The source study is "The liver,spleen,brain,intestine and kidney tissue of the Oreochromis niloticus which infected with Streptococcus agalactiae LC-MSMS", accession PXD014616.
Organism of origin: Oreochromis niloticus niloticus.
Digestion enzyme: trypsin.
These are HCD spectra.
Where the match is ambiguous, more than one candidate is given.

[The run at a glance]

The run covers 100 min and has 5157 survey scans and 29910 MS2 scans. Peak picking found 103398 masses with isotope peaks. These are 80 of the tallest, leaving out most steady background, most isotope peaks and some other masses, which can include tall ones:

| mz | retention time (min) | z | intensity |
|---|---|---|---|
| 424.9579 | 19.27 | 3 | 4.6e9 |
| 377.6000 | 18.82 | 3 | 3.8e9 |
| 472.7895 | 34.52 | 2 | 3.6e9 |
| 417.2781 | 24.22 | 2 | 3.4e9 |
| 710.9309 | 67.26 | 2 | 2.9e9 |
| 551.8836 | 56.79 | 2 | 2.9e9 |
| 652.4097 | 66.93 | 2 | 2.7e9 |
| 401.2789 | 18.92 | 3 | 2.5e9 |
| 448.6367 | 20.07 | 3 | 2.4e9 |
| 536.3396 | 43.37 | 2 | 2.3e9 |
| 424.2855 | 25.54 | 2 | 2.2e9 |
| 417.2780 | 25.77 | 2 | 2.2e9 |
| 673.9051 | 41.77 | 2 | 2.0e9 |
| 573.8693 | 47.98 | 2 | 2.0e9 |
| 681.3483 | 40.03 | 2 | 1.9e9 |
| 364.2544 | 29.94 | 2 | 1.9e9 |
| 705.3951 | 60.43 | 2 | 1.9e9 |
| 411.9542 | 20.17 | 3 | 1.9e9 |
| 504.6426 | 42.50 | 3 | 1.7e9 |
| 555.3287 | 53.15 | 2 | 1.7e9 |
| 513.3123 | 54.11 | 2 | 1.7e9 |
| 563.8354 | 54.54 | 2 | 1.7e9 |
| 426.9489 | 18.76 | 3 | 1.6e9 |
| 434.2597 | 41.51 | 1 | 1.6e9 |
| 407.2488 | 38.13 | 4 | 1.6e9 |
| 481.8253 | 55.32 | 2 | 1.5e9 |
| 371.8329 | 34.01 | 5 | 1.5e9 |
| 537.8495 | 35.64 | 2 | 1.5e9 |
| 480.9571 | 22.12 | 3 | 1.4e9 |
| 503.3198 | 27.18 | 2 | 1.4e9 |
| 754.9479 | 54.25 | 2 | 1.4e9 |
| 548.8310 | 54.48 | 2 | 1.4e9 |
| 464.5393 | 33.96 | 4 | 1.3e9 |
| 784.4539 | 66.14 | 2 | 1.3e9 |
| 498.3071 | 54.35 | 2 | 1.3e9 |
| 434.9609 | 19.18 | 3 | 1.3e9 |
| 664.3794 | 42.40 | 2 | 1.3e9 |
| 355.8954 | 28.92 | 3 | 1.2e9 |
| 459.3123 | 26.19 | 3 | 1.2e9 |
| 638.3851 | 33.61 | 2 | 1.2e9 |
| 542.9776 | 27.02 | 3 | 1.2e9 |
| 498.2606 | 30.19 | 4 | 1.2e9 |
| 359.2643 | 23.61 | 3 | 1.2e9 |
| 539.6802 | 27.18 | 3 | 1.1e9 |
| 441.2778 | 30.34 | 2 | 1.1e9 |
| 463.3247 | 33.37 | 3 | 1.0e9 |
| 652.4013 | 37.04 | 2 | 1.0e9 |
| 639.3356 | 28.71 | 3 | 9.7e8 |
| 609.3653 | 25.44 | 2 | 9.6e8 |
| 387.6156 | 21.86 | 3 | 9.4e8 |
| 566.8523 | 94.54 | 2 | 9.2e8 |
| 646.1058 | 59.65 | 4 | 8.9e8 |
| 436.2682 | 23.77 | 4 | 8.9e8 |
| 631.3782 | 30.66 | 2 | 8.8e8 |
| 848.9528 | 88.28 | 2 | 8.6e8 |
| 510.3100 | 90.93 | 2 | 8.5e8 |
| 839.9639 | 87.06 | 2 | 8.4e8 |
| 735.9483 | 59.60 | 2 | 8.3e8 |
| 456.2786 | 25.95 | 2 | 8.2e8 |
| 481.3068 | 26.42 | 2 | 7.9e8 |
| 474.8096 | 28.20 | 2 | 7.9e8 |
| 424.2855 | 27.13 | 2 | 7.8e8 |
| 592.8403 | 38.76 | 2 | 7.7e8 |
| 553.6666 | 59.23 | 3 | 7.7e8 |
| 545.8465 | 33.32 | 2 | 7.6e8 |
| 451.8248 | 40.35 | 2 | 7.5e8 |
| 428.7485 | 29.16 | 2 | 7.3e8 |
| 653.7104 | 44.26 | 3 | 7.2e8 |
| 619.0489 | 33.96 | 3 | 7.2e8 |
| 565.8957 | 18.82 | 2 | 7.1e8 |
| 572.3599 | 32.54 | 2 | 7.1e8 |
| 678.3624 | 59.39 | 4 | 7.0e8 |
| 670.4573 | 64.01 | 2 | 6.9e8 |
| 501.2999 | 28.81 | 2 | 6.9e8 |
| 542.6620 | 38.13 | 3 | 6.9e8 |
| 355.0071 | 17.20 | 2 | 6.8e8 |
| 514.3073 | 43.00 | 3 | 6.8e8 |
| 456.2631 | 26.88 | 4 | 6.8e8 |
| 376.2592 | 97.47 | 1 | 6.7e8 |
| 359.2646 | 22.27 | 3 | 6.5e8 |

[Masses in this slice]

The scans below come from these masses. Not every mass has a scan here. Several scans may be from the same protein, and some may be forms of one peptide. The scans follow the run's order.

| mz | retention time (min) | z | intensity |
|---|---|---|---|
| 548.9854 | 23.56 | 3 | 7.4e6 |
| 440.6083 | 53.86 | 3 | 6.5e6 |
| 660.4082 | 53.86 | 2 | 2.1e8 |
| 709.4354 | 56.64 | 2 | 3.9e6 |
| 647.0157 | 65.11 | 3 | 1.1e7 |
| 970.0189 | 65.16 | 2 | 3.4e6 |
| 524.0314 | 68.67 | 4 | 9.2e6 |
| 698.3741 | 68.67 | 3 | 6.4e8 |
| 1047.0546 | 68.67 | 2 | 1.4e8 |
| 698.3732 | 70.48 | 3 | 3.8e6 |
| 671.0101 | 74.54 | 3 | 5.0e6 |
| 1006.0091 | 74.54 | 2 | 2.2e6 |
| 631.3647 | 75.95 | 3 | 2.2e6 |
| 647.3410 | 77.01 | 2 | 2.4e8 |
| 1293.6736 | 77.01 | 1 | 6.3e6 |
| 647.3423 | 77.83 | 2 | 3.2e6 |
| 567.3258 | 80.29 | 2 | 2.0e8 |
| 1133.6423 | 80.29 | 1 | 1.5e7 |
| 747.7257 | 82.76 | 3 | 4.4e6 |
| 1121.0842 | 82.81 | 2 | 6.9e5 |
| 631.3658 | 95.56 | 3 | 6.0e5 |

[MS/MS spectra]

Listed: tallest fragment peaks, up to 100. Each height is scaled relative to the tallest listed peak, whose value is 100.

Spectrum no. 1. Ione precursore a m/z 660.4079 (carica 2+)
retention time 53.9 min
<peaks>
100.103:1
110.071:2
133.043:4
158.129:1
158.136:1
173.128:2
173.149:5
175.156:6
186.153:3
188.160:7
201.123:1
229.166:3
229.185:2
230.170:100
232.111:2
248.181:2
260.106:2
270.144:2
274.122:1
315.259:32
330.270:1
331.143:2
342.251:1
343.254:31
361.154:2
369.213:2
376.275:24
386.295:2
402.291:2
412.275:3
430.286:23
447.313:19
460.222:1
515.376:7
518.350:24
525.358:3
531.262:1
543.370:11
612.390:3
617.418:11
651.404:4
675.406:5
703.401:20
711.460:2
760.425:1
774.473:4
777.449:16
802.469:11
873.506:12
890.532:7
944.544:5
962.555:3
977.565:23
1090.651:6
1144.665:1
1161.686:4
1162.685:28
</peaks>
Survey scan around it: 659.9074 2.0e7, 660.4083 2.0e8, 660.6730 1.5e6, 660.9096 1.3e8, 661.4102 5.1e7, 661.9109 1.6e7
Ion assignments: 376.275 y1; 447.313 y2; 518.350 y3; 617.418 y4; 777.449 y5; 890.532 y6; 977.565 y7; 343.254 b1; 430.286 b2; 543.370 b3; 703.401 b4; 802.469 b5; 873.506 b6; 944.544 b7; 760.425 y5-NH3; 412.275 b2-H2O; 525.358 b3-H2O; 315.259 a1; 402.291 a2; 515.376 a3; 675.406 a4; 774.473 a5; 651.404 precursor-H2O(2+); 173.128 internal SL-CO; 201.123 internal SL; 232.111 internal C[+57.0215]V-CO; 260.106 internal C[+57.0215]V; 274.122 internal LC[+57.0215]; 331.143 internal C[+57.0215]VA; 361.154 internal SLC[+57.0215]; 460.222 internal SLC[+57.0215]V; 133.043 C(cam) immonium; 230.170 intact tag
Putative peptide: [+229.1629]-ISLC[+57.0215]VAAK[+229.1629]
Posterior probability: 99%

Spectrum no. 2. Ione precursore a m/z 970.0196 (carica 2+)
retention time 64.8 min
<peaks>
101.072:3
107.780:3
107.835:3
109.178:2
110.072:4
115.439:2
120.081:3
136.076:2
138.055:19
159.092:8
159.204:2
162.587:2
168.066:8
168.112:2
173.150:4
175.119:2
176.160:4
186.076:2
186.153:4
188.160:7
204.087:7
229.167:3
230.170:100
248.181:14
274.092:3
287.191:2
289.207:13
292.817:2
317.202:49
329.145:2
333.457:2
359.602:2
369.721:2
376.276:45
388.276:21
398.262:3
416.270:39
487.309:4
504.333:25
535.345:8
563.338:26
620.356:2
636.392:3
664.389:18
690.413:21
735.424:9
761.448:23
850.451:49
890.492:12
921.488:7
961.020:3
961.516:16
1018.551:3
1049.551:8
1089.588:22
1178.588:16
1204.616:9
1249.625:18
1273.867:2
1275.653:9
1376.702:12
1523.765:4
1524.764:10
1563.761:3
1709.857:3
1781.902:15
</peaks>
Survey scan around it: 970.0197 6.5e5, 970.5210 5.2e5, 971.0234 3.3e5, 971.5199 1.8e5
Ion assignments: 376.276 y1; 504.333 y2; 690.413 y3; 761.448 y4; 890.492 y5; 1018.551 y6; 1089.588 y7; 1204.616 y8; 1275.653 y9; 1376.702 y10; 1523.765 y11; 317.202 b1; 416.270 b2; 563.338 b3; 664.389 b4; 735.424 b5; 850.451 b6; 921.488 b7; 1049.551 b8; 1178.588 b9; 1249.625 b10; 1563.761 b12; 487.309 y2-NH3; 398.262 b2-H2O; 289.207 a1; 388.276 a2; 535.345 a3; 636.392 a4; 961.020 precursor-H2O(2+); 329.145 internal AQE; 101.072 Q immonium; 120.081 F immonium; 159.092 W immonium; 230.170 intact tag
Putative peptide: [+229.1629]-SVFTADAQEAWQK[+229.1629]
Posterior probability: 99%

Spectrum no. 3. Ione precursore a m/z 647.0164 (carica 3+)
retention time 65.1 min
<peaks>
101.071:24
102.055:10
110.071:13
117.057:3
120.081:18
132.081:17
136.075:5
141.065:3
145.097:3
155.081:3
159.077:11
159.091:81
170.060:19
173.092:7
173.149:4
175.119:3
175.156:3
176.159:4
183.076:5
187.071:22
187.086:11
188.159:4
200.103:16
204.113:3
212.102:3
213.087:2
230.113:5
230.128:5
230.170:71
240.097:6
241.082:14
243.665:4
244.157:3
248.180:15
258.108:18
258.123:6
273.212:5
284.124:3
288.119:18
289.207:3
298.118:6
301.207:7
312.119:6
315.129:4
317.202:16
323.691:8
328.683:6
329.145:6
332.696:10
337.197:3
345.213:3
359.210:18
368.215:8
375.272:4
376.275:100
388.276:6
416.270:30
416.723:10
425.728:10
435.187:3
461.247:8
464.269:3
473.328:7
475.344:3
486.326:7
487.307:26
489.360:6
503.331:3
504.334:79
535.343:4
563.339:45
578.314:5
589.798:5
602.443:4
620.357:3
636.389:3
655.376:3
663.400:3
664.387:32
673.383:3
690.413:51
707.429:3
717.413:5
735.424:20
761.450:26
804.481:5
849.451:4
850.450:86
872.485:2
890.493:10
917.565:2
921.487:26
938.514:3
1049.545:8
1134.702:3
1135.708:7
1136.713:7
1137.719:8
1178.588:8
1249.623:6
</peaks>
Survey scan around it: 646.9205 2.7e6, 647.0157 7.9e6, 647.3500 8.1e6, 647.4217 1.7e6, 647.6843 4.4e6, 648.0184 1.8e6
Same neutral mass as scan 2, at another charge and at about the same time. The peaks in common include that scan's b8, b9, b10, y1, y2, y3, y4 and y5.
Ion assignments: 376.275 y1; 504.334 y2; 690.413 y3; 761.450 y4; 890.493 y5; 317.202 b1; 416.270 b2; 563.339 b3; 664.387 b4; 735.424 b5; 850.450 b6; 921.487 b7; 1049.545 b8; 1178.588 b9; 1249.623 b10; 486.326 y2-H2O; 487.307 y2-NH3; 244.157 y2-NH3(2+); 673.383 y3-NH3; 337.197 y3-NH3(2+); 872.485 y5-H2O; 717.413 b5-H2O; 289.207 a1; 388.276 a2; 535.343 a3; 636.389 a4; 707.429 a5; 145.097 internal TA-CO; 155.081 internal TA-H2O; 159.077 internal AD-CO; 173.092 internal TA; 187.071 internal AD; 200.103 internal AQ; 230.113 internal QE-CO; 230.128 internal AW-CO; 240.097 internal QE-H2O; 258.108 internal QE; 258.123 internal AW; 288.119 internal TAD; 315.129 internal DAQ; 329.145 internal AQE; 435.187 internal FTAD; 101.071 Q immonium; 102.055 E immonium; 120.081 F immonium; 159.091 W immonium; 230.170 intact tag
Putative peptide: [+229.1629]-SVFTADAQEAWQK[+229.1629]
Posterior probability: 99%

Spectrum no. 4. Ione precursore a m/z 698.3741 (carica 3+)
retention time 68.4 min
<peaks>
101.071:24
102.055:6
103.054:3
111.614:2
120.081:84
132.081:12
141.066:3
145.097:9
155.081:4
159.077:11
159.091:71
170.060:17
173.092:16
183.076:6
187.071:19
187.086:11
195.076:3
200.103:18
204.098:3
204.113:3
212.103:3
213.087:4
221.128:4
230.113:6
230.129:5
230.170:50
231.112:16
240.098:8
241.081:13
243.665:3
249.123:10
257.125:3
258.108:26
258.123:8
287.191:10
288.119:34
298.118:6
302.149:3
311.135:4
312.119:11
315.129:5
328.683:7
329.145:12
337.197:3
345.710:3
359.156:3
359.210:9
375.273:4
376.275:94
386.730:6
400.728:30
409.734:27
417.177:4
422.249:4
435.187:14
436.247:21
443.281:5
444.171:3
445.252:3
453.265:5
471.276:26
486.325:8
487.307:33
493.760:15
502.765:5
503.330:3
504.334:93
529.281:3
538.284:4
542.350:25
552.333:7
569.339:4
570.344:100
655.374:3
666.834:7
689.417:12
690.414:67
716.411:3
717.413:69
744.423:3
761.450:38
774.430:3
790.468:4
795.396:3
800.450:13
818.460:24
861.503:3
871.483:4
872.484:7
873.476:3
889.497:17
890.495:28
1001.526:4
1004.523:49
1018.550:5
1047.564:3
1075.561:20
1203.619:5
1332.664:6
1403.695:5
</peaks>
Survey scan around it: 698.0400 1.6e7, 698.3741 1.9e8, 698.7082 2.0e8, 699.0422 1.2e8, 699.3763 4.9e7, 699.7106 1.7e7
Relative to scan 3, this peptide measures about 154.07 Da heavier. Recurring here: scan 3's y1, y2, y3, y4 and y5. Shifted by that mass: scan 3's b1 to 471.276 (b3 here), b2 to 570.344 (b4 here), b3 to 717.413 (b5 here), b4 to 818.460 (b6 here), b5 to 889.497 (b7 here).
Ion assignments: 376.275 y1; 504.334 y2; 690.414 y3; 345.710 y3(2+); 761.450 y4; 890.495 y5; 1018.550 y6; 287.191 b1; 471.276 b3; 570.344 b4; 717.413 b5; 818.460 b6; 889.497 b7; 1004.523 b8; 1075.561 b9; 1203.619 b10; 1332.664 b11; 1403.695 b12; 486.325 y2-H2O; 487.307 y2-NH3; 337.197 y3-NH3(2+); 744.423 y4-NH3; 872.484 y5-H2O; 1001.526 y6-NH3; 453.265 b3-H2O; 552.333 b4-H2O; 800.450 b6-H2O; 871.483 b7-H2O; 443.281 a3; 542.350 a4; 689.417 a5; 790.468 a6; 861.503 a7; 1047.564 a9; 145.097 internal TA-CO; 155.081 internal TA-H2O; 159.077 internal AD-CO; 173.092 internal TA; 187.071 internal AD; 200.103 internal AQ; 221.128 internal FT-CO; 230.113 internal QE-CO; 230.129 internal AW-CO; 231.112 internal FT-H2O; 240.098 internal QE-H2O; 249.123 internal FT; 258.108 internal QE; 258.123 internal AW; 288.119 internal TAD; 311.135 internal AQE-H2O; 315.129 internal DAQ; 329.145 internal AQE; 359.156 internal TADA; 435.187 internal FTAD; 444.171 internal DAQE; 101.071 Q immonium; 102.055 E immonium; 120.081 F immonium; 159.091 W immonium; 230.170 intact tag
Putative peptide: [+229.1629]-GPSVFTADAQEAWQK[+229.1629]
Posterior probability: 99%

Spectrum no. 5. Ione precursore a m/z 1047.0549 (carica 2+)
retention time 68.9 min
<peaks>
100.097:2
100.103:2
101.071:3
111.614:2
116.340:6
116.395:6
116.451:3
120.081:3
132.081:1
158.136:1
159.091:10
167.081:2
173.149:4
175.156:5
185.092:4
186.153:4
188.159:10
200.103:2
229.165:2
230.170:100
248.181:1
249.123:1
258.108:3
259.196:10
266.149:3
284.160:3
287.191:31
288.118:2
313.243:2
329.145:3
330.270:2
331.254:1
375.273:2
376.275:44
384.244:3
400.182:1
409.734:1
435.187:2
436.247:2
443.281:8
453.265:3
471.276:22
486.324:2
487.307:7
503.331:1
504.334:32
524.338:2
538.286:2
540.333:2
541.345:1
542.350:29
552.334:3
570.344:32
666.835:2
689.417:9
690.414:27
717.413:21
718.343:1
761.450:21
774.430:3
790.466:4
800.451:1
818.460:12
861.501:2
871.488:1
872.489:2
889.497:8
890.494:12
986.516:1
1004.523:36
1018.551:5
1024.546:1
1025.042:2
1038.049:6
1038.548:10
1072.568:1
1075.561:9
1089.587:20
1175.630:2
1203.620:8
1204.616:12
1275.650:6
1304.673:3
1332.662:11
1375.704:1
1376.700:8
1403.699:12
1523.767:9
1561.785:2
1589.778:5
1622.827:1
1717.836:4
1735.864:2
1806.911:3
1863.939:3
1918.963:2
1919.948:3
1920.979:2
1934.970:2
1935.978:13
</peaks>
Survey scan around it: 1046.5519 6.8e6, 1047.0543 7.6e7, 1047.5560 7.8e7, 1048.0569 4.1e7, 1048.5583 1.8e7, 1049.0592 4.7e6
Same neutral mass as scan 4, in a different charge state and at about the same time. The peaks in common include scan 4's b11, b12, y1, y2, y3, y4, y5 and y6.
Ion assignments: 376.275 y1; 504.334 y2; 690.414 y3; 761.450 y4; 890.494 y5; 1018.551 y6; 1089.587 y7; 1204.616 y8; 1275.650 y9; 1376.700 y10; 1523.767 y11; 1622.827 y12; 1806.911 y14; 287.191 b1; 384.244 b2; 471.276 b3; 570.344 b4; 717.413 b5; 818.460 b6; 889.497 b7; 1004.523 b8; 1075.561 b9; 1203.620 b10; 1332.662 b11; 1403.699 b12; 1589.778 b13; 1717.836 b14; 486.324 y2-H2O; 487.307 y2-NH3; 872.489 y5-H2O; 1072.568 y7-NH3; 453.265 b3-H2O; 552.334 b4-H2O; 800.451 b6-H2O; 871.488 b7-H2O; 986.516 b8-H2O; 259.196 a1; 443.281 a3; 542.350 a4; 689.417 a5; 790.466 a6; 861.501 a7; 1175.630 a10; 1304.673 a11; 1375.704 a12; 1561.785 a13; 1038.049 precursor-H2O(2+); 1038.548 precursor-NH3(2+); 167.081 internal PS-H2O; 185.092 internal PS; 200.103 internal AQ; 249.123 internal FT; 258.108 internal QE; 266.149 internal PSV-H2O; 284.160 internal PSV; 288.118 internal TAD; 329.145 internal AQE; 400.182 internal AQEA; 435.187 internal FTAD; 101.071 Q immonium; 120.081 F immonium; 159.091 W immonium; 230.170 intact tag
Putative peptide: [+229.1629]-GPSVFTADAQEAWQK[+229.1629]
Posterior probability: 99%

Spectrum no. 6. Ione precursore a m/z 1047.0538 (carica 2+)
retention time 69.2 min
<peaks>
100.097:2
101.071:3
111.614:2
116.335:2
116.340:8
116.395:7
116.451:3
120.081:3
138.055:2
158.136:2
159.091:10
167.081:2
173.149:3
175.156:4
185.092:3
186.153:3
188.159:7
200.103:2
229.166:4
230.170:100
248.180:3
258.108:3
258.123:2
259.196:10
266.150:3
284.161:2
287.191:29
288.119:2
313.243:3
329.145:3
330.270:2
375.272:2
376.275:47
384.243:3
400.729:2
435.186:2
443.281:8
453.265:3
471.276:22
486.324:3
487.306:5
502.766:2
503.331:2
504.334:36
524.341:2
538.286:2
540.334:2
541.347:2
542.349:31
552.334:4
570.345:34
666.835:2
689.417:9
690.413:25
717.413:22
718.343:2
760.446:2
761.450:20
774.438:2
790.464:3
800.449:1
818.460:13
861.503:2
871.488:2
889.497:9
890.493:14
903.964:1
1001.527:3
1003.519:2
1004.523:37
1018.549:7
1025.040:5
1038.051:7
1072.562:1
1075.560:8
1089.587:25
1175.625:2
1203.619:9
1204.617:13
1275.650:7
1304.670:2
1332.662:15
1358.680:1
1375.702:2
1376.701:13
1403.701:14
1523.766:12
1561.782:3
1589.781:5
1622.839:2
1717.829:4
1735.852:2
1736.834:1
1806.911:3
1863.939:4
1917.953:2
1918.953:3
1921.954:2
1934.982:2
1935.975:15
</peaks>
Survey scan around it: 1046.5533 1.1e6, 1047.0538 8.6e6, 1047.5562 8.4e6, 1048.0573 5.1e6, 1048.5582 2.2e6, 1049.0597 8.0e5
The same precursor as scan 5 and at about the same time. Shared peaks include that scan's y6, y7, y8, y9, y10, y11, y12 and y14.
Ion assignments: 376.275 y1; 504.334 y2; 690.413 y3; 761.450 y4; 890.493 y5; 1018.549 y6; 1089.587 y7; 1204.617 y8; 1275.650 y9; 1376.701 y10; 1523.766 y11; 1622.839 y12; 1806.911 y14; 903.964 y14(2+); 287.191 b1; 384.243 b2; 471.276 b3; 570.345 b4; 717.413 b5; 818.460 b6; 889.497 b7; 1004.523 b8; 1075.560 b9; 1203.619 b10; 1332.662 b11; 1403.701 b12; 1589.781 b13; 1717.829 b14; 486.324 y2-H2O; 487.306 y2-NH3; 1001.527 y6-NH3; 1072.562 y7-NH3; 1358.680 y10-H2O; 453.265 b3-H2O; 552.334 b4-H2O; 800.449 b6-H2O; 871.488 b7-H2O; 259.196 a1; 443.281 a3; 542.349 a4; 689.417 a5; 790.464 a6; 861.503 a7; 1175.625 a10; 1304.670 a11; 1375.702 a12; 1561.782 a13; 1038.051 precursor-H2O(2+); 167.081 internal PS-H2O; 185.092 internal PS; 200.103 internal AQ; 258.108 internal QE; 258.123 internal AW; 266.150 internal PSV-H2O; 284.161 internal PSV; 288.119 internal TAD; 329.145 internal AQE; 435.186 internal FTAD; 101.071 Q immonium; 120.081 F immonium; 159.091 W immonium; 230.170 intact tag
Putative peptide: [+229.1629]-GPSVFTADAQEAWQK[+229.1629]
Posterior probability: 99%

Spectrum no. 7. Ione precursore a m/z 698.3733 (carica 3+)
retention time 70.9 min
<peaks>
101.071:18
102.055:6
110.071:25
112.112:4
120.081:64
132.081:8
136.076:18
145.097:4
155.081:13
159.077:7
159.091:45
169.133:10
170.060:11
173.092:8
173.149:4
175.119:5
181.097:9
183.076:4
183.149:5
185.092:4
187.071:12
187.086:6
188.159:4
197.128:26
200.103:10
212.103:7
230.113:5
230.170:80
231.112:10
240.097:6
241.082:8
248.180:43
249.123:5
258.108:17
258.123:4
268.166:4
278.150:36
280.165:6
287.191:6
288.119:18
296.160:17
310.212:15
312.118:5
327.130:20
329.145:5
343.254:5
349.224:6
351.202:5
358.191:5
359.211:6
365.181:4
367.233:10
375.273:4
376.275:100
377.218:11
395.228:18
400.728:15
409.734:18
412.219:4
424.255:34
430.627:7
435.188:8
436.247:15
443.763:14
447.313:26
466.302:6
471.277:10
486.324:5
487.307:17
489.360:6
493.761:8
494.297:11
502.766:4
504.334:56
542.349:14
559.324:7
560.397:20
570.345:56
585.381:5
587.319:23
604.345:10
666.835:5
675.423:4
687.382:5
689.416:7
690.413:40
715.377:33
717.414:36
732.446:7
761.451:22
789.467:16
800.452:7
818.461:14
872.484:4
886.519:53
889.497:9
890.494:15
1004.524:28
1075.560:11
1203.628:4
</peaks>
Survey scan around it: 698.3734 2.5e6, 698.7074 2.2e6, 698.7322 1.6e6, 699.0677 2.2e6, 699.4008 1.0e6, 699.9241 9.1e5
The same precursor as scan 4, but 2 min later. Shared peaks include that scan's b8, b9, b10, y1, y2, y3, y4 and y5.
Ion assignments: 376.275 y1; 504.334 y2; 690.413 y3; 761.451 y4; 890.494 y5; 287.191 b1; 471.277 b3; 570.345 b4; 717.414 b5; 818.461 b6; 889.497 b7; 1004.524 b8; 1075.560 b9; 1203.628 b10; 486.324 y2-H2O; 487.307 y2-NH3; 872.484 y5-H2O; 800.452 b6-H2O; 542.349 a4; 689.416 a5; 258.108 internal ADA; 288.119 internal TAD; 329.145 internal AQE; 435.188 internal FTAD; 101.071 Q immonium; 102.055 E immonium; 120.081 F immonium; 159.091 W immonium; 230.170 intact tag
Putative peptide: [+229.1629]-GPSVFTADAQEAWQK[+229.1629]
Posterior probability: 99%

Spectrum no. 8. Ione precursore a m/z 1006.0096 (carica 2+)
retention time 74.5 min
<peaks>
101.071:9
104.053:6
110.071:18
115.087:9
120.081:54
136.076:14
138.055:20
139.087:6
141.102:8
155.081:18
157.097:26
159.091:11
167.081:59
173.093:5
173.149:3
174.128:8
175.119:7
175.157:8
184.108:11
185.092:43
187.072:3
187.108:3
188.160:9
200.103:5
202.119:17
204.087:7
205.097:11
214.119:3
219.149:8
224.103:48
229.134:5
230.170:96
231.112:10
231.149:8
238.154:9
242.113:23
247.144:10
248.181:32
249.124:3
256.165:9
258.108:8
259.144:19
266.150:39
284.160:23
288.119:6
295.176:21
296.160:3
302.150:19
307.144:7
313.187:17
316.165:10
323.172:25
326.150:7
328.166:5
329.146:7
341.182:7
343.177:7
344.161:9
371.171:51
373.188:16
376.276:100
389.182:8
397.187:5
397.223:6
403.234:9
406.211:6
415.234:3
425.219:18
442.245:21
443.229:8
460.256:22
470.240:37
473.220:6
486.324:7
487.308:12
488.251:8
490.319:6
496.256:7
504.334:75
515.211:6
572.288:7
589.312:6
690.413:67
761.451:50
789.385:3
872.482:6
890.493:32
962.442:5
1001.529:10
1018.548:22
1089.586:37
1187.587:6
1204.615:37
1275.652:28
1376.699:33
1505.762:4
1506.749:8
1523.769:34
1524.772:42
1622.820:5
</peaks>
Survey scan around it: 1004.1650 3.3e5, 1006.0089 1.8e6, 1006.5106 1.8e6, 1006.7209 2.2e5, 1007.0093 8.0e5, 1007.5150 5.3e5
Relative to scan 3, the neutral mass is about 71.98 Da heavier. Shared peaks include that scan's y1, y2, y3, y4 and y5. Shifted by that mass: that scan's b1 to 389.182 (b4 here), b2 to 488.251 (b5 here).
Ion assignments: 376.276 y1; 504.334 y2; 690.413 y3; 761.451 y4; 890.493 y5; 1018.548 y6; 1089.586 y7; 1204.615 y8; 1275.652 y9; 1376.699 y10; 1523.769 y11; 205.097 b2; 302.150 b3; 389.182 b4; 488.251 b5; 486.324 y2-H2O; 487.308 y2-NH3; 872.482 y5-H2O; 1001.529 y6-NH3; 1187.587 y8-NH3; 1505.762 y11-H2O; 1506.749 y11-NH3; 371.171 b4-H2O; 470.240 b5-H2O; 789.385 b8-H2O; 460.256 a5; 155.081 internal GP; 157.097 internal PS-CO; 167.081 internal PS-H2O; 173.093 internal TA; 185.092 internal PS; 187.072 internal AD; 187.108 internal SV; 200.103 internal AQ; 219.149 internal VF-CO; 224.103 internal GPS-H2O; 231.112 internal FT-H2O; 242.113 internal GPS; 247.144 internal VF; 249.124 internal FT; 258.108 internal QE; 266.150 internal PSV-H2O; 284.160 internal PSV; 288.119 internal TAD; 329.146 internal AQE; 341.182 internal GPSV; 101.071 Q immonium; 120.081 F immonium; 159.091 W immonium; 230.170 intact tag; 1524.772 y11 13C
Putative peptide: FGPSVFTADAQEAWQK[+229.1629]
Posterior probability: 99%

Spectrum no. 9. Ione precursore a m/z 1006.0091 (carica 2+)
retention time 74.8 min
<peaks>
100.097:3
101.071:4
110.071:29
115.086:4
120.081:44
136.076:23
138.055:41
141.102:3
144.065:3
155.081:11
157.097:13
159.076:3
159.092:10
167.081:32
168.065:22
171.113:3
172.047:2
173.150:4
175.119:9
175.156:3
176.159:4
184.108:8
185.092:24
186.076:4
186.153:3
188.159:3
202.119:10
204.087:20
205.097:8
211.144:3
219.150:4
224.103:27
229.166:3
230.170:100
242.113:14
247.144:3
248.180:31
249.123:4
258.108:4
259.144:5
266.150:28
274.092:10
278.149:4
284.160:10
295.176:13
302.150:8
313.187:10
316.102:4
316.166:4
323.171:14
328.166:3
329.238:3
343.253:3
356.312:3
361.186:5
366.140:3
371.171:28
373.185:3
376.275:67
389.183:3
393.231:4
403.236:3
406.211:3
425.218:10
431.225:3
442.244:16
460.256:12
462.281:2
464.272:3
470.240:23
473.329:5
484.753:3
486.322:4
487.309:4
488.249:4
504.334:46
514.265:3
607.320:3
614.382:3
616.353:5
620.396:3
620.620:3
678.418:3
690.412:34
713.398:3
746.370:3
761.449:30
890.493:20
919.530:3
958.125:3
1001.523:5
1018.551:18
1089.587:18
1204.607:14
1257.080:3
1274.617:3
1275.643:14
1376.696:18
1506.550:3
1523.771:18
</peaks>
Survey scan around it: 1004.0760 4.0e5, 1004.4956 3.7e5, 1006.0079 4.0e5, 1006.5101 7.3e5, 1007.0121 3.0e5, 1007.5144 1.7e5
The same precursor as scan 8 and at about the same time. Shared peaks include that scan's y4, y5, y6, y7, y8, y9, y10 and y11.
Ion assignments: 376.275 y1; 504.334 y2; 690.412 y3; 761.449 y4; 890.493 y5; 1018.551 y6; 1089.587 y7; 1204.607 y8; 1275.643 y9; 1376.696 y10; 1523.771 y11; 205.097 b2; 302.150 b3; 389.183 b4; 488.249 b5; 486.322 y2-H2O; 487.309 y2-NH3; 1001.523 y6-NH3; 371.171 b4-H2O; 470.240 b5-H2O; 361.186 a4; 460.256 a5; 224.103 internal GPS-H2O; 242.113 internal GPS; 258.108 internal ADA; 266.150 internal PSV-H2O; 284.160 internal PSV; 431.225 internal PSVF; 101.071 Q immonium; 120.081 F immonium; 159.092 W immonium; 230.170 intact tag
Putative peptide: FGPSVFTADAQEAWQK[+229.1629]
Posterior probability: 99%

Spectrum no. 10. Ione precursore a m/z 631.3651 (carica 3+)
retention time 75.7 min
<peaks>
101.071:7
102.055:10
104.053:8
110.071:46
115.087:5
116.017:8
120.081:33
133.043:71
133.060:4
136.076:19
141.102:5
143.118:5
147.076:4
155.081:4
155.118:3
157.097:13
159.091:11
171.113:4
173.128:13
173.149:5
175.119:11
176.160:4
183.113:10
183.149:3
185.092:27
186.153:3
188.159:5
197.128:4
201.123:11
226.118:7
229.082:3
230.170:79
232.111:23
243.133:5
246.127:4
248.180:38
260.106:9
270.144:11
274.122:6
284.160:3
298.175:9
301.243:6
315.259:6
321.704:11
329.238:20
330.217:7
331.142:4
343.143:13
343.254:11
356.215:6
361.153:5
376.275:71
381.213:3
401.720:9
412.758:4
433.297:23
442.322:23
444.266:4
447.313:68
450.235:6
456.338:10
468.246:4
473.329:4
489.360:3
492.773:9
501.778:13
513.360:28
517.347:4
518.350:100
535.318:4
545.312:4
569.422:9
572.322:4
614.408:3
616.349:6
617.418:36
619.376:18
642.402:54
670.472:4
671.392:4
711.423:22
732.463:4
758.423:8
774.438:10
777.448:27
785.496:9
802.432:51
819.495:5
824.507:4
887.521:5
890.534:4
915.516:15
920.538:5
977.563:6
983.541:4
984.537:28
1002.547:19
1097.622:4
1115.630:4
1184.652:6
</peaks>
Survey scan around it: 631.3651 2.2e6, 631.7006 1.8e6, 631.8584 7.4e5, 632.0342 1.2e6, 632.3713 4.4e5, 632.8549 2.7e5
Against scan 1, this peptide measures about 572.27 Da heavier. The peaks in common include scan 1's y1, y2, y3, y4, y5, y6 and y7. Shifted by that mass: that scan's b1 to 915.516 (b6 here), b2 to 1002.547 (b7 here), b3 to 1115.630 (b8 here).
Ion assignments: 376.275 y1; 447.313 y2; 518.350 y3; 617.418 y4; 777.448 y5; 890.534 y6; 977.563 y7; 329.238 b1; 442.322 b2; 513.360 b3; 642.402 b4; 802.432 b5; 915.516 b6; 1002.547 b7; 1115.630 b8; 984.537 b7-H2O; 1097.622 b8-H2O; 301.243 a1; 614.408 a4; 774.438 a5; 887.521 a6; 331.142 internal C[+57.0215]VA; 343.143 internal C[+57.0215]IS-H2O; 361.153 internal C[+57.0215]IS; 102.055 E immonium; 133.043 C(cam) immonium; 230.170 intact tag
Putative peptide: [+229.1629]-VLAEC[+57.0215]ISLC[+57.0215]VAAK[+229.1629]
Posterior probability: 99%

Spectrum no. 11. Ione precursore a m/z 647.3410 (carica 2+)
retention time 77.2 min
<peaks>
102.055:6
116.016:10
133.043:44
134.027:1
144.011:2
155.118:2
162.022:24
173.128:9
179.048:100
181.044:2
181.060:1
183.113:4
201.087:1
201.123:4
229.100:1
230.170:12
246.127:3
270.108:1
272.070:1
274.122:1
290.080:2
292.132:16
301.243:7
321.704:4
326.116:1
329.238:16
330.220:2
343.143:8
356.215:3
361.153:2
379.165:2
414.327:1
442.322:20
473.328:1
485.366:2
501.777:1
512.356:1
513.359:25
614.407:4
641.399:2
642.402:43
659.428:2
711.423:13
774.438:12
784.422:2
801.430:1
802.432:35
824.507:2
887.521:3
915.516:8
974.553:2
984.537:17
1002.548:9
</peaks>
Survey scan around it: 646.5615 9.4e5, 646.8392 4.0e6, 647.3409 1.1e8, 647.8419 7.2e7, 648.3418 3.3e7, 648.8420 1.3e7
Against scan 10, the neutral mass is about 598.41 Da lighter. Shared peaks include that scan's b1, b2, b3, b4, b5, b6 and b7. Moved by the same mass: that scan's y5 to 179.048 (y1 here), y6 to 292.132 (y2 here), y7 to 379.165 (y3 here).
Ion assignments: 179.048 y1; 292.132 y2; 379.165 y3; 329.238 b1; 442.322 b2; 513.359 b3; 642.402 b4; 802.432 b5; 915.516 b6; 1002.548 b7; 274.122 y2-H2O; 361.153 y3-H2O; 784.422 b5-H2O; 984.537 b7-H2O; 301.243 a1; 414.327 a2; 485.366 a3; 614.407 a4; 774.438 a5; 887.521 a6; 974.553 a7; 173.128 internal IS-CO; 183.113 internal IS-H2O; 201.087 internal AE; 201.123 internal IS; 272.070 internal EC[+57.0215]-H2O; 290.080 internal EC[+57.0215]; 102.055 E immonium; 133.043 C(cam) immonium; 230.170 intact tag
Putative peptide: [+229.1629]-VLAEC[+57.0215]ISLC[+57.0215]
Posterior probability: 99%

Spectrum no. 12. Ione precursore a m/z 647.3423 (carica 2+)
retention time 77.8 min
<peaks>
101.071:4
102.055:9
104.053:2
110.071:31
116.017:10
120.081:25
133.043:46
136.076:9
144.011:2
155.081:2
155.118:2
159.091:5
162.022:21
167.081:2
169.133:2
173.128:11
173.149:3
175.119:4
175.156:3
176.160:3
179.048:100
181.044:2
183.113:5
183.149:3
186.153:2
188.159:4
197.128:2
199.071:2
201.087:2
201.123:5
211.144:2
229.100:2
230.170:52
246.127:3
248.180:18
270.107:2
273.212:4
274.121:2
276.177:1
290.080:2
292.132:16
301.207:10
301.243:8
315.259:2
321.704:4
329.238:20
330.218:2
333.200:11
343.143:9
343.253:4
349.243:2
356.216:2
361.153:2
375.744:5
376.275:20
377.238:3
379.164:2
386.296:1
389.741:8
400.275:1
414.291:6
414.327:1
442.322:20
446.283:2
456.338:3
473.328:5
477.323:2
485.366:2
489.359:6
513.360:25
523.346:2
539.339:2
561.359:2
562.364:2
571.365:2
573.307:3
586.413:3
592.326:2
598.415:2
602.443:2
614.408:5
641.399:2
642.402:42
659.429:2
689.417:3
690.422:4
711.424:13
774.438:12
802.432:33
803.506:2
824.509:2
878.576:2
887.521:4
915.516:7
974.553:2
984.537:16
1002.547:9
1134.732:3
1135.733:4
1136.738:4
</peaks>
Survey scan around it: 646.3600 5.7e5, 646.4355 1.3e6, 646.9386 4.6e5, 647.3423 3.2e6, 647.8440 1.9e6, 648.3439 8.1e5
The same precursor as scan 11. Shared peaks include that scan's b3, b4, b5, b6, b7, y1, y2 and y3.
Ion assignments: 179.048 y1; 292.132 y2; 379.164 y3; 329.238 b1; 442.322 b2; 513.360 b3; 642.402 b4; 802.432 b5; 915.516 b6; 1002.547 b7; 274.121 y2-H2O; 361.153 y3-H2O; 984.537 b7-H2O; 301.243 a1; 414.327 a2; 485.366 a3; 614.408 a4; 774.438 a5; 887.521 a6; 974.553 a7; 102.055 E immonium; 133.043 C(cam) immonium; 230.170 intact tag
Putative peptide: [+229.1629]-VLAEC[+57.0215]ISLC[+57.0215]
Posterior probability: 99%

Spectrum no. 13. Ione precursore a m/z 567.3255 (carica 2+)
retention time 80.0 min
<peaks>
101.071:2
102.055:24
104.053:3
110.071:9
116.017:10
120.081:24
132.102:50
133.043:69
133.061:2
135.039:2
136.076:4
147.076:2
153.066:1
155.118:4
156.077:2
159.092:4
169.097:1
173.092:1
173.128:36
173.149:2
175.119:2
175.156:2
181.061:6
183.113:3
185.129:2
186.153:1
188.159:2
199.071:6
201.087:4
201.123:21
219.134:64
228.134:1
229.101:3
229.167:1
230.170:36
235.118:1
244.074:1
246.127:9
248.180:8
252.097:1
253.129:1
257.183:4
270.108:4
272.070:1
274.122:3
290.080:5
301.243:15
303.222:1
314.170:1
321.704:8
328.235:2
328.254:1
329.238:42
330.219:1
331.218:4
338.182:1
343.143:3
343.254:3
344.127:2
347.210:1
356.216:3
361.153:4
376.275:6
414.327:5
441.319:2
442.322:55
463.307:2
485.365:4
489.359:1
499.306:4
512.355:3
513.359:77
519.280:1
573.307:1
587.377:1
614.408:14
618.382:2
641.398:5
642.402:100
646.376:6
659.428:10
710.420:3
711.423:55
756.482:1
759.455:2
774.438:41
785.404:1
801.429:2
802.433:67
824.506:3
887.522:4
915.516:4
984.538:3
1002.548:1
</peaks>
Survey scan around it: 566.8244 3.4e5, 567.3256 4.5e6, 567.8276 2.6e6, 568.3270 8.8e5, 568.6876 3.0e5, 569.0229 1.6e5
Against scan 11, this peptide measures about 160.03 Da lighter. Recurring here: that scan's b1, b2, b3, b4, b5, b6 and b7. Moved by the same mass: that scan's y2 to 132.102 (y1 here), y3 to 219.134 (y2 here).
Ion assignments: 132.102 y1; 219.134 y2; 329.238 b1; 442.322 b2; 513.359 b3; 642.402 b4; 802.433 b5; 915.516 b6; 1002.548 b7; 201.123 y2-H2O; 984.538 b7-H2O; 301.243 a1; 414.327 a2; 485.365 a3; 614.408 a4; 774.438 a5; 887.522 a6; 173.092 internal AE-CO; 185.129 internal LA; 201.087 internal AE; 246.127 internal C[+57.0215]I-CO; 272.070 internal EC[+57.0215]-H2O; 274.122 internal C[+57.0215]I; 290.080 internal EC[+57.0215]; 314.170 internal LAE; 343.143 internal C[+57.0215]IS-H2O; 361.153 internal C[+57.0215]IS; 102.055 E immonium; 133.043 C(cam) immonium; 230.170 intact tag
Putative peptide: [+229.1629]-VLAEC[+57.0215]ISL
Posterior probability: 99%

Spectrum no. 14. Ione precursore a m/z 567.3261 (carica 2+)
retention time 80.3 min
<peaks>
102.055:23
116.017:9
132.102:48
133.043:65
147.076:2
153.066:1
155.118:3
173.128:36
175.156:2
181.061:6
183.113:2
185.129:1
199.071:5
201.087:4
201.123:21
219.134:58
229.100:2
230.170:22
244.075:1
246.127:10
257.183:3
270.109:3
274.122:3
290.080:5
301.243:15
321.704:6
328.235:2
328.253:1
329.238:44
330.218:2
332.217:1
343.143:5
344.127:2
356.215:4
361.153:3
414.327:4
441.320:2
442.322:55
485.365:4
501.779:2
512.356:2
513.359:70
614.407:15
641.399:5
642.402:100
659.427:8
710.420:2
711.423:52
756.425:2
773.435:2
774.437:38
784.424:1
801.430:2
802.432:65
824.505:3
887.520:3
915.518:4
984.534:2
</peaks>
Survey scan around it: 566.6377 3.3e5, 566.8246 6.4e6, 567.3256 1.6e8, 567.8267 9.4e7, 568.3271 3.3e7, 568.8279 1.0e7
Same precursor as scan 13 and at about the same time. Shared peaks include scan 13's b1, b2, b3, b4, b5, b6, y1 and y2.
Ion assignments: 132.102 y1; 219.134 y2; 332.217 y3; 329.238 b1; 442.322 b2; 513.359 b3; 642.402 b4; 802.432 b5; 915.518 b6; 201.123 y2-H2O; 784.424 b5-H2O; 984.534 b7-H2O; 301.243 a1; 414.327 a2; 485.365 a3; 614.407 a4; 774.437 a5; 887.520 a6; 185.129 internal LA; 201.087 internal AE; 246.127 internal C[+57.0215]I-CO; 274.122 internal C[+57.0215]I; 290.080 internal EC[+57.0215]; 343.143 internal C[+57.0215]IS-H2O; 361.153 internal C[+57.0215]IS; 102.055 E immonium; 133.043 C(cam) immonium; 230.170 intact tag
Putative peptide: [+229.1629]-VLAEC[+57.0215]ISL
Posterior probability: 99%

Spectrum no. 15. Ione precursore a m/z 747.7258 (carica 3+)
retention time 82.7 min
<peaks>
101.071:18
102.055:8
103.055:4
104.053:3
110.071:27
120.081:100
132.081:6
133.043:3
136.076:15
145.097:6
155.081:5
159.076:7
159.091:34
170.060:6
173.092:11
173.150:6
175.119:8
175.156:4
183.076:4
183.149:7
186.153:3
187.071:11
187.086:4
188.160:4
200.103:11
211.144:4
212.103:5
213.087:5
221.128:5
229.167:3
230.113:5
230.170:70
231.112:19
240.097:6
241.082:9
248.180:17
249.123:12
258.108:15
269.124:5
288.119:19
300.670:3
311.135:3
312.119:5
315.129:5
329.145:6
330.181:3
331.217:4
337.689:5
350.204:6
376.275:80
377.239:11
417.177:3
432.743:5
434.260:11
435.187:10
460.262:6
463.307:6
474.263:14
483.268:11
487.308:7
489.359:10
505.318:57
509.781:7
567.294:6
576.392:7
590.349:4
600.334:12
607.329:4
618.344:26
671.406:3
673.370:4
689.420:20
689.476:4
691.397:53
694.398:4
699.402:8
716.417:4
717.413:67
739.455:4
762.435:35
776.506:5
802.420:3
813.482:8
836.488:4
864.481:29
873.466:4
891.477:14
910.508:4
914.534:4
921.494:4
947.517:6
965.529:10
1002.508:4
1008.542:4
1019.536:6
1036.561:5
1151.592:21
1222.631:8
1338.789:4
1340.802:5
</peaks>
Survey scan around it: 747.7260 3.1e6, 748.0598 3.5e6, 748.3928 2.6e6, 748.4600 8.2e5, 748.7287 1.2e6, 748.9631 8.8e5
Ion assignments: 376.275 y1; 505.318 y2; 691.397 y3; 762.435 y4; 891.477 y5; 1019.536 y6; 377.239 b1; 434.260 b2; 618.344 b4; 717.413 b5; 864.481 b6; 965.529 b7; 1036.561 b8; 1151.592 b9; 1222.631 b10; 487.308 y2-H2O; 337.689 y3-NH3(2+); 873.466 y5-H2O; 1002.508 y6-NH3; 600.334 b4-H2O; 699.402 b5-H2O; 947.517 b7-H2O; 590.349 a4; 689.420 a5; 836.488 a6; 145.097 internal TA-CO; 155.081 internal GP; 159.076 internal AD-CO; 173.092 internal TA; 187.071 internal AD; 200.103 internal AQ; 221.128 internal FT-CO; 230.113 internal QE-CO; 231.112 internal FT-H2O; 240.097 internal QE-H2O; 249.123 internal FT; 258.108 internal QE; 288.119 internal TAD; 311.135 internal AQE-H2O; 315.129 internal DAQ; 329.145 internal AQE; 435.187 internal FTAD; 101.071 Q immonium; 102.055 E immonium; 120.081 F immonium; 159.091 W immonium; 230.170 intact tag
Putative peptide: [+229.1629]-FGPSVFTADAQEAWQ[+0.9840]K[+229.1629]
Posterior probability: 99%

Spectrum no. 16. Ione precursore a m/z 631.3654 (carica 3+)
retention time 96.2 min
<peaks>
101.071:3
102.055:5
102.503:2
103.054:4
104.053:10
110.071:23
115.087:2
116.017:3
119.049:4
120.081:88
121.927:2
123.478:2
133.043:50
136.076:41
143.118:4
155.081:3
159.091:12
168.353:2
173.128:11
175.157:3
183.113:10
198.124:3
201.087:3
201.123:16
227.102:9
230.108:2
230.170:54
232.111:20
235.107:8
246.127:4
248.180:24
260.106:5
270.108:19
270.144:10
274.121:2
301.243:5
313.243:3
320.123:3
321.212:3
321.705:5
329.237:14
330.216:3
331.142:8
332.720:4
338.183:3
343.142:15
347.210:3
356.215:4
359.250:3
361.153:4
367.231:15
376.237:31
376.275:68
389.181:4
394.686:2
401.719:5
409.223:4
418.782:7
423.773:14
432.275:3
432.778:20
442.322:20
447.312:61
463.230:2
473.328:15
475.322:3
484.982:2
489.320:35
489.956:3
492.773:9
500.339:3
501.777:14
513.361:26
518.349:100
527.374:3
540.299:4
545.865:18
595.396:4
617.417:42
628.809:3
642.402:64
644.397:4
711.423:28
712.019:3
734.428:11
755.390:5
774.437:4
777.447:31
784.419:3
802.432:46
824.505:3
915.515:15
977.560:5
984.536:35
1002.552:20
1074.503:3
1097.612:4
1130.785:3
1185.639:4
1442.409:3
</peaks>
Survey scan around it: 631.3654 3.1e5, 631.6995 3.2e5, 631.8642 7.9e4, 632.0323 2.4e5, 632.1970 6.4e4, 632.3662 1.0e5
The same precursor as scan 10, but 20 min later. Recurring here: scan 10's b6, b7, y1, y2, y3, y4, y5 and y7.
Ion assignments: 376.275 y1; 447.312 y2; 518.349 y3; 617.417 y4; 777.447 y5; 977.560 y7; 329.237 b1; 442.322 b2; 513.361 b3; 642.402 b4; 802.432 b5; 915.515 b6; 1002.552 b7; 359.250 y1-NH3; 500.339 y3-H2O; 784.419 b5-H2O; 984.536 b7-H2O; 1097.612 b8-H2O; 301.243 a1; 774.437 a5; 173.128 internal IS-CO; 183.113 internal IS-H2O; 201.087 internal AE; 201.123 internal IS; 232.111 internal C[+57.0215]V-CO; 246.127 internal C[+57.0215]I-CO; 260.106 internal C[+57.0215]V; 274.121 internal C[+57.0215]I; 331.142 internal C[+57.0215]VA; 343.142 internal C[+57.0215]IS-H2O; 361.153 internal C[+57.0215]IS; 102.055 E immonium; 133.043 C(cam) immonium; 230.170 intact tag
Putative peptide: [+229.1629]-VLAEC[+57.0215]ISLC[+57.0215]VAAK[+229.1629]
Posterior probability: 99%

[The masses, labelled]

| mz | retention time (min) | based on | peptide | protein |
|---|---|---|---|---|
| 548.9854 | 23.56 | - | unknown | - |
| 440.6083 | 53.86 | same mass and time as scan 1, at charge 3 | [+229.1629]-ISLC[+57.0215]VAAK[+229.1629] | HBE1 (or a close relative) |
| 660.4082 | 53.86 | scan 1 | [+229.1629]-ISLC[+57.0215]VAAK[+229.1629] | HBE1 (or a close relative) |
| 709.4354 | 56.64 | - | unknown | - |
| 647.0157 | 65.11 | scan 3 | [+229.1629]-SVFTADAQEAWQK[+229.1629] | HBE1 (or a close relative) |
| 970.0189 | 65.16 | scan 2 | [+229.1629]-SVFTADAQEAWQK[+229.1629] | HBE1 (or a close relative) |
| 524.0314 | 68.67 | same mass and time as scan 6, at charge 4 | [+229.1629]-GPSVFTADAQEAWQK[+229.1629] | HBE1 (or a close relative) |
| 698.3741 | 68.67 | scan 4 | [+229.1629]-GPSVFTADAQEAWQK[+229.1629] | HBE1 (or a close relative) |
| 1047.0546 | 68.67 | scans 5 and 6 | [+229.1629]-GPSVFTADAQEAWQK[+229.1629] | HBE1 (or a close relative) |
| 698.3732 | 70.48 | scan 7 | [+229.1629]-GPSVFTADAQEAWQK[+229.1629] | HBE1 (or a close relative) |
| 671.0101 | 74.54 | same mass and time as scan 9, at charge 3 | FGPSVFTADAQEAWQK[+229.1629] | HBE1 (or a close relative) |
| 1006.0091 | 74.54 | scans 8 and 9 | FGPSVFTADAQEAWQK[+229.1629] | HBE1 (or a close relative) |
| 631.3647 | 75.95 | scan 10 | [+229.1629]-VLAEC[+57.0215]ISLC[+57.0215]VAAK[+229.1629] | HBE1 (or a close relative) |
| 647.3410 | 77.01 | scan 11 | [+229.1629]-VLAEC[+57.0215]ISLC[+57.0215] | HBE1 (or a close relative) |
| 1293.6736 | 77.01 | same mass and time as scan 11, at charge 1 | [+229.1629]-VLAEC[+57.0215]ISLC[+57.0215] | HBE1 (or a close relative) |
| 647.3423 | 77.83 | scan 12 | [+229.1629]-VLAEC[+57.0215]ISLC[+57.0215] | HBE1 (or a close relative) |
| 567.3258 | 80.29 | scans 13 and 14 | [+229.1629]-VLAEC[+57.0215]ISL | HBE1 (or a close relative) |
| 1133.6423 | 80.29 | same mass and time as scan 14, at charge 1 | [+229.1629]-VLAEC[+57.0215]ISL | HBE1 (or a close relative) |
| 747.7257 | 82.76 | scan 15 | [+229.1629]-FGPSVFTADAQEAWQ[+0.9840]K[+229.1629] | HBE1 (or a close relative) |
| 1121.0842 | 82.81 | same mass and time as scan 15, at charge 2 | [+229.1629]-FGPSVFTADAQEAWQ[+0.9840]K[+229.1629] | HBE1 (or a close relative) |
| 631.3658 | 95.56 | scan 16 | [+229.1629]-VLAEC[+57.0215]ISLC[+57.0215]VAAK[+229.1629] | HBE1 (or a close relative) |

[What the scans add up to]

- Scans 1, 2, 3, 4, 5, 6, 7, 8, 9, 10, 11, 12, 13, 14, 15 and 16: 7 peptides of Hemoglobin subunit epsilon 1 (HBE1, A0A669DNM1). These scans cover residues 106-134 of its 148 residues.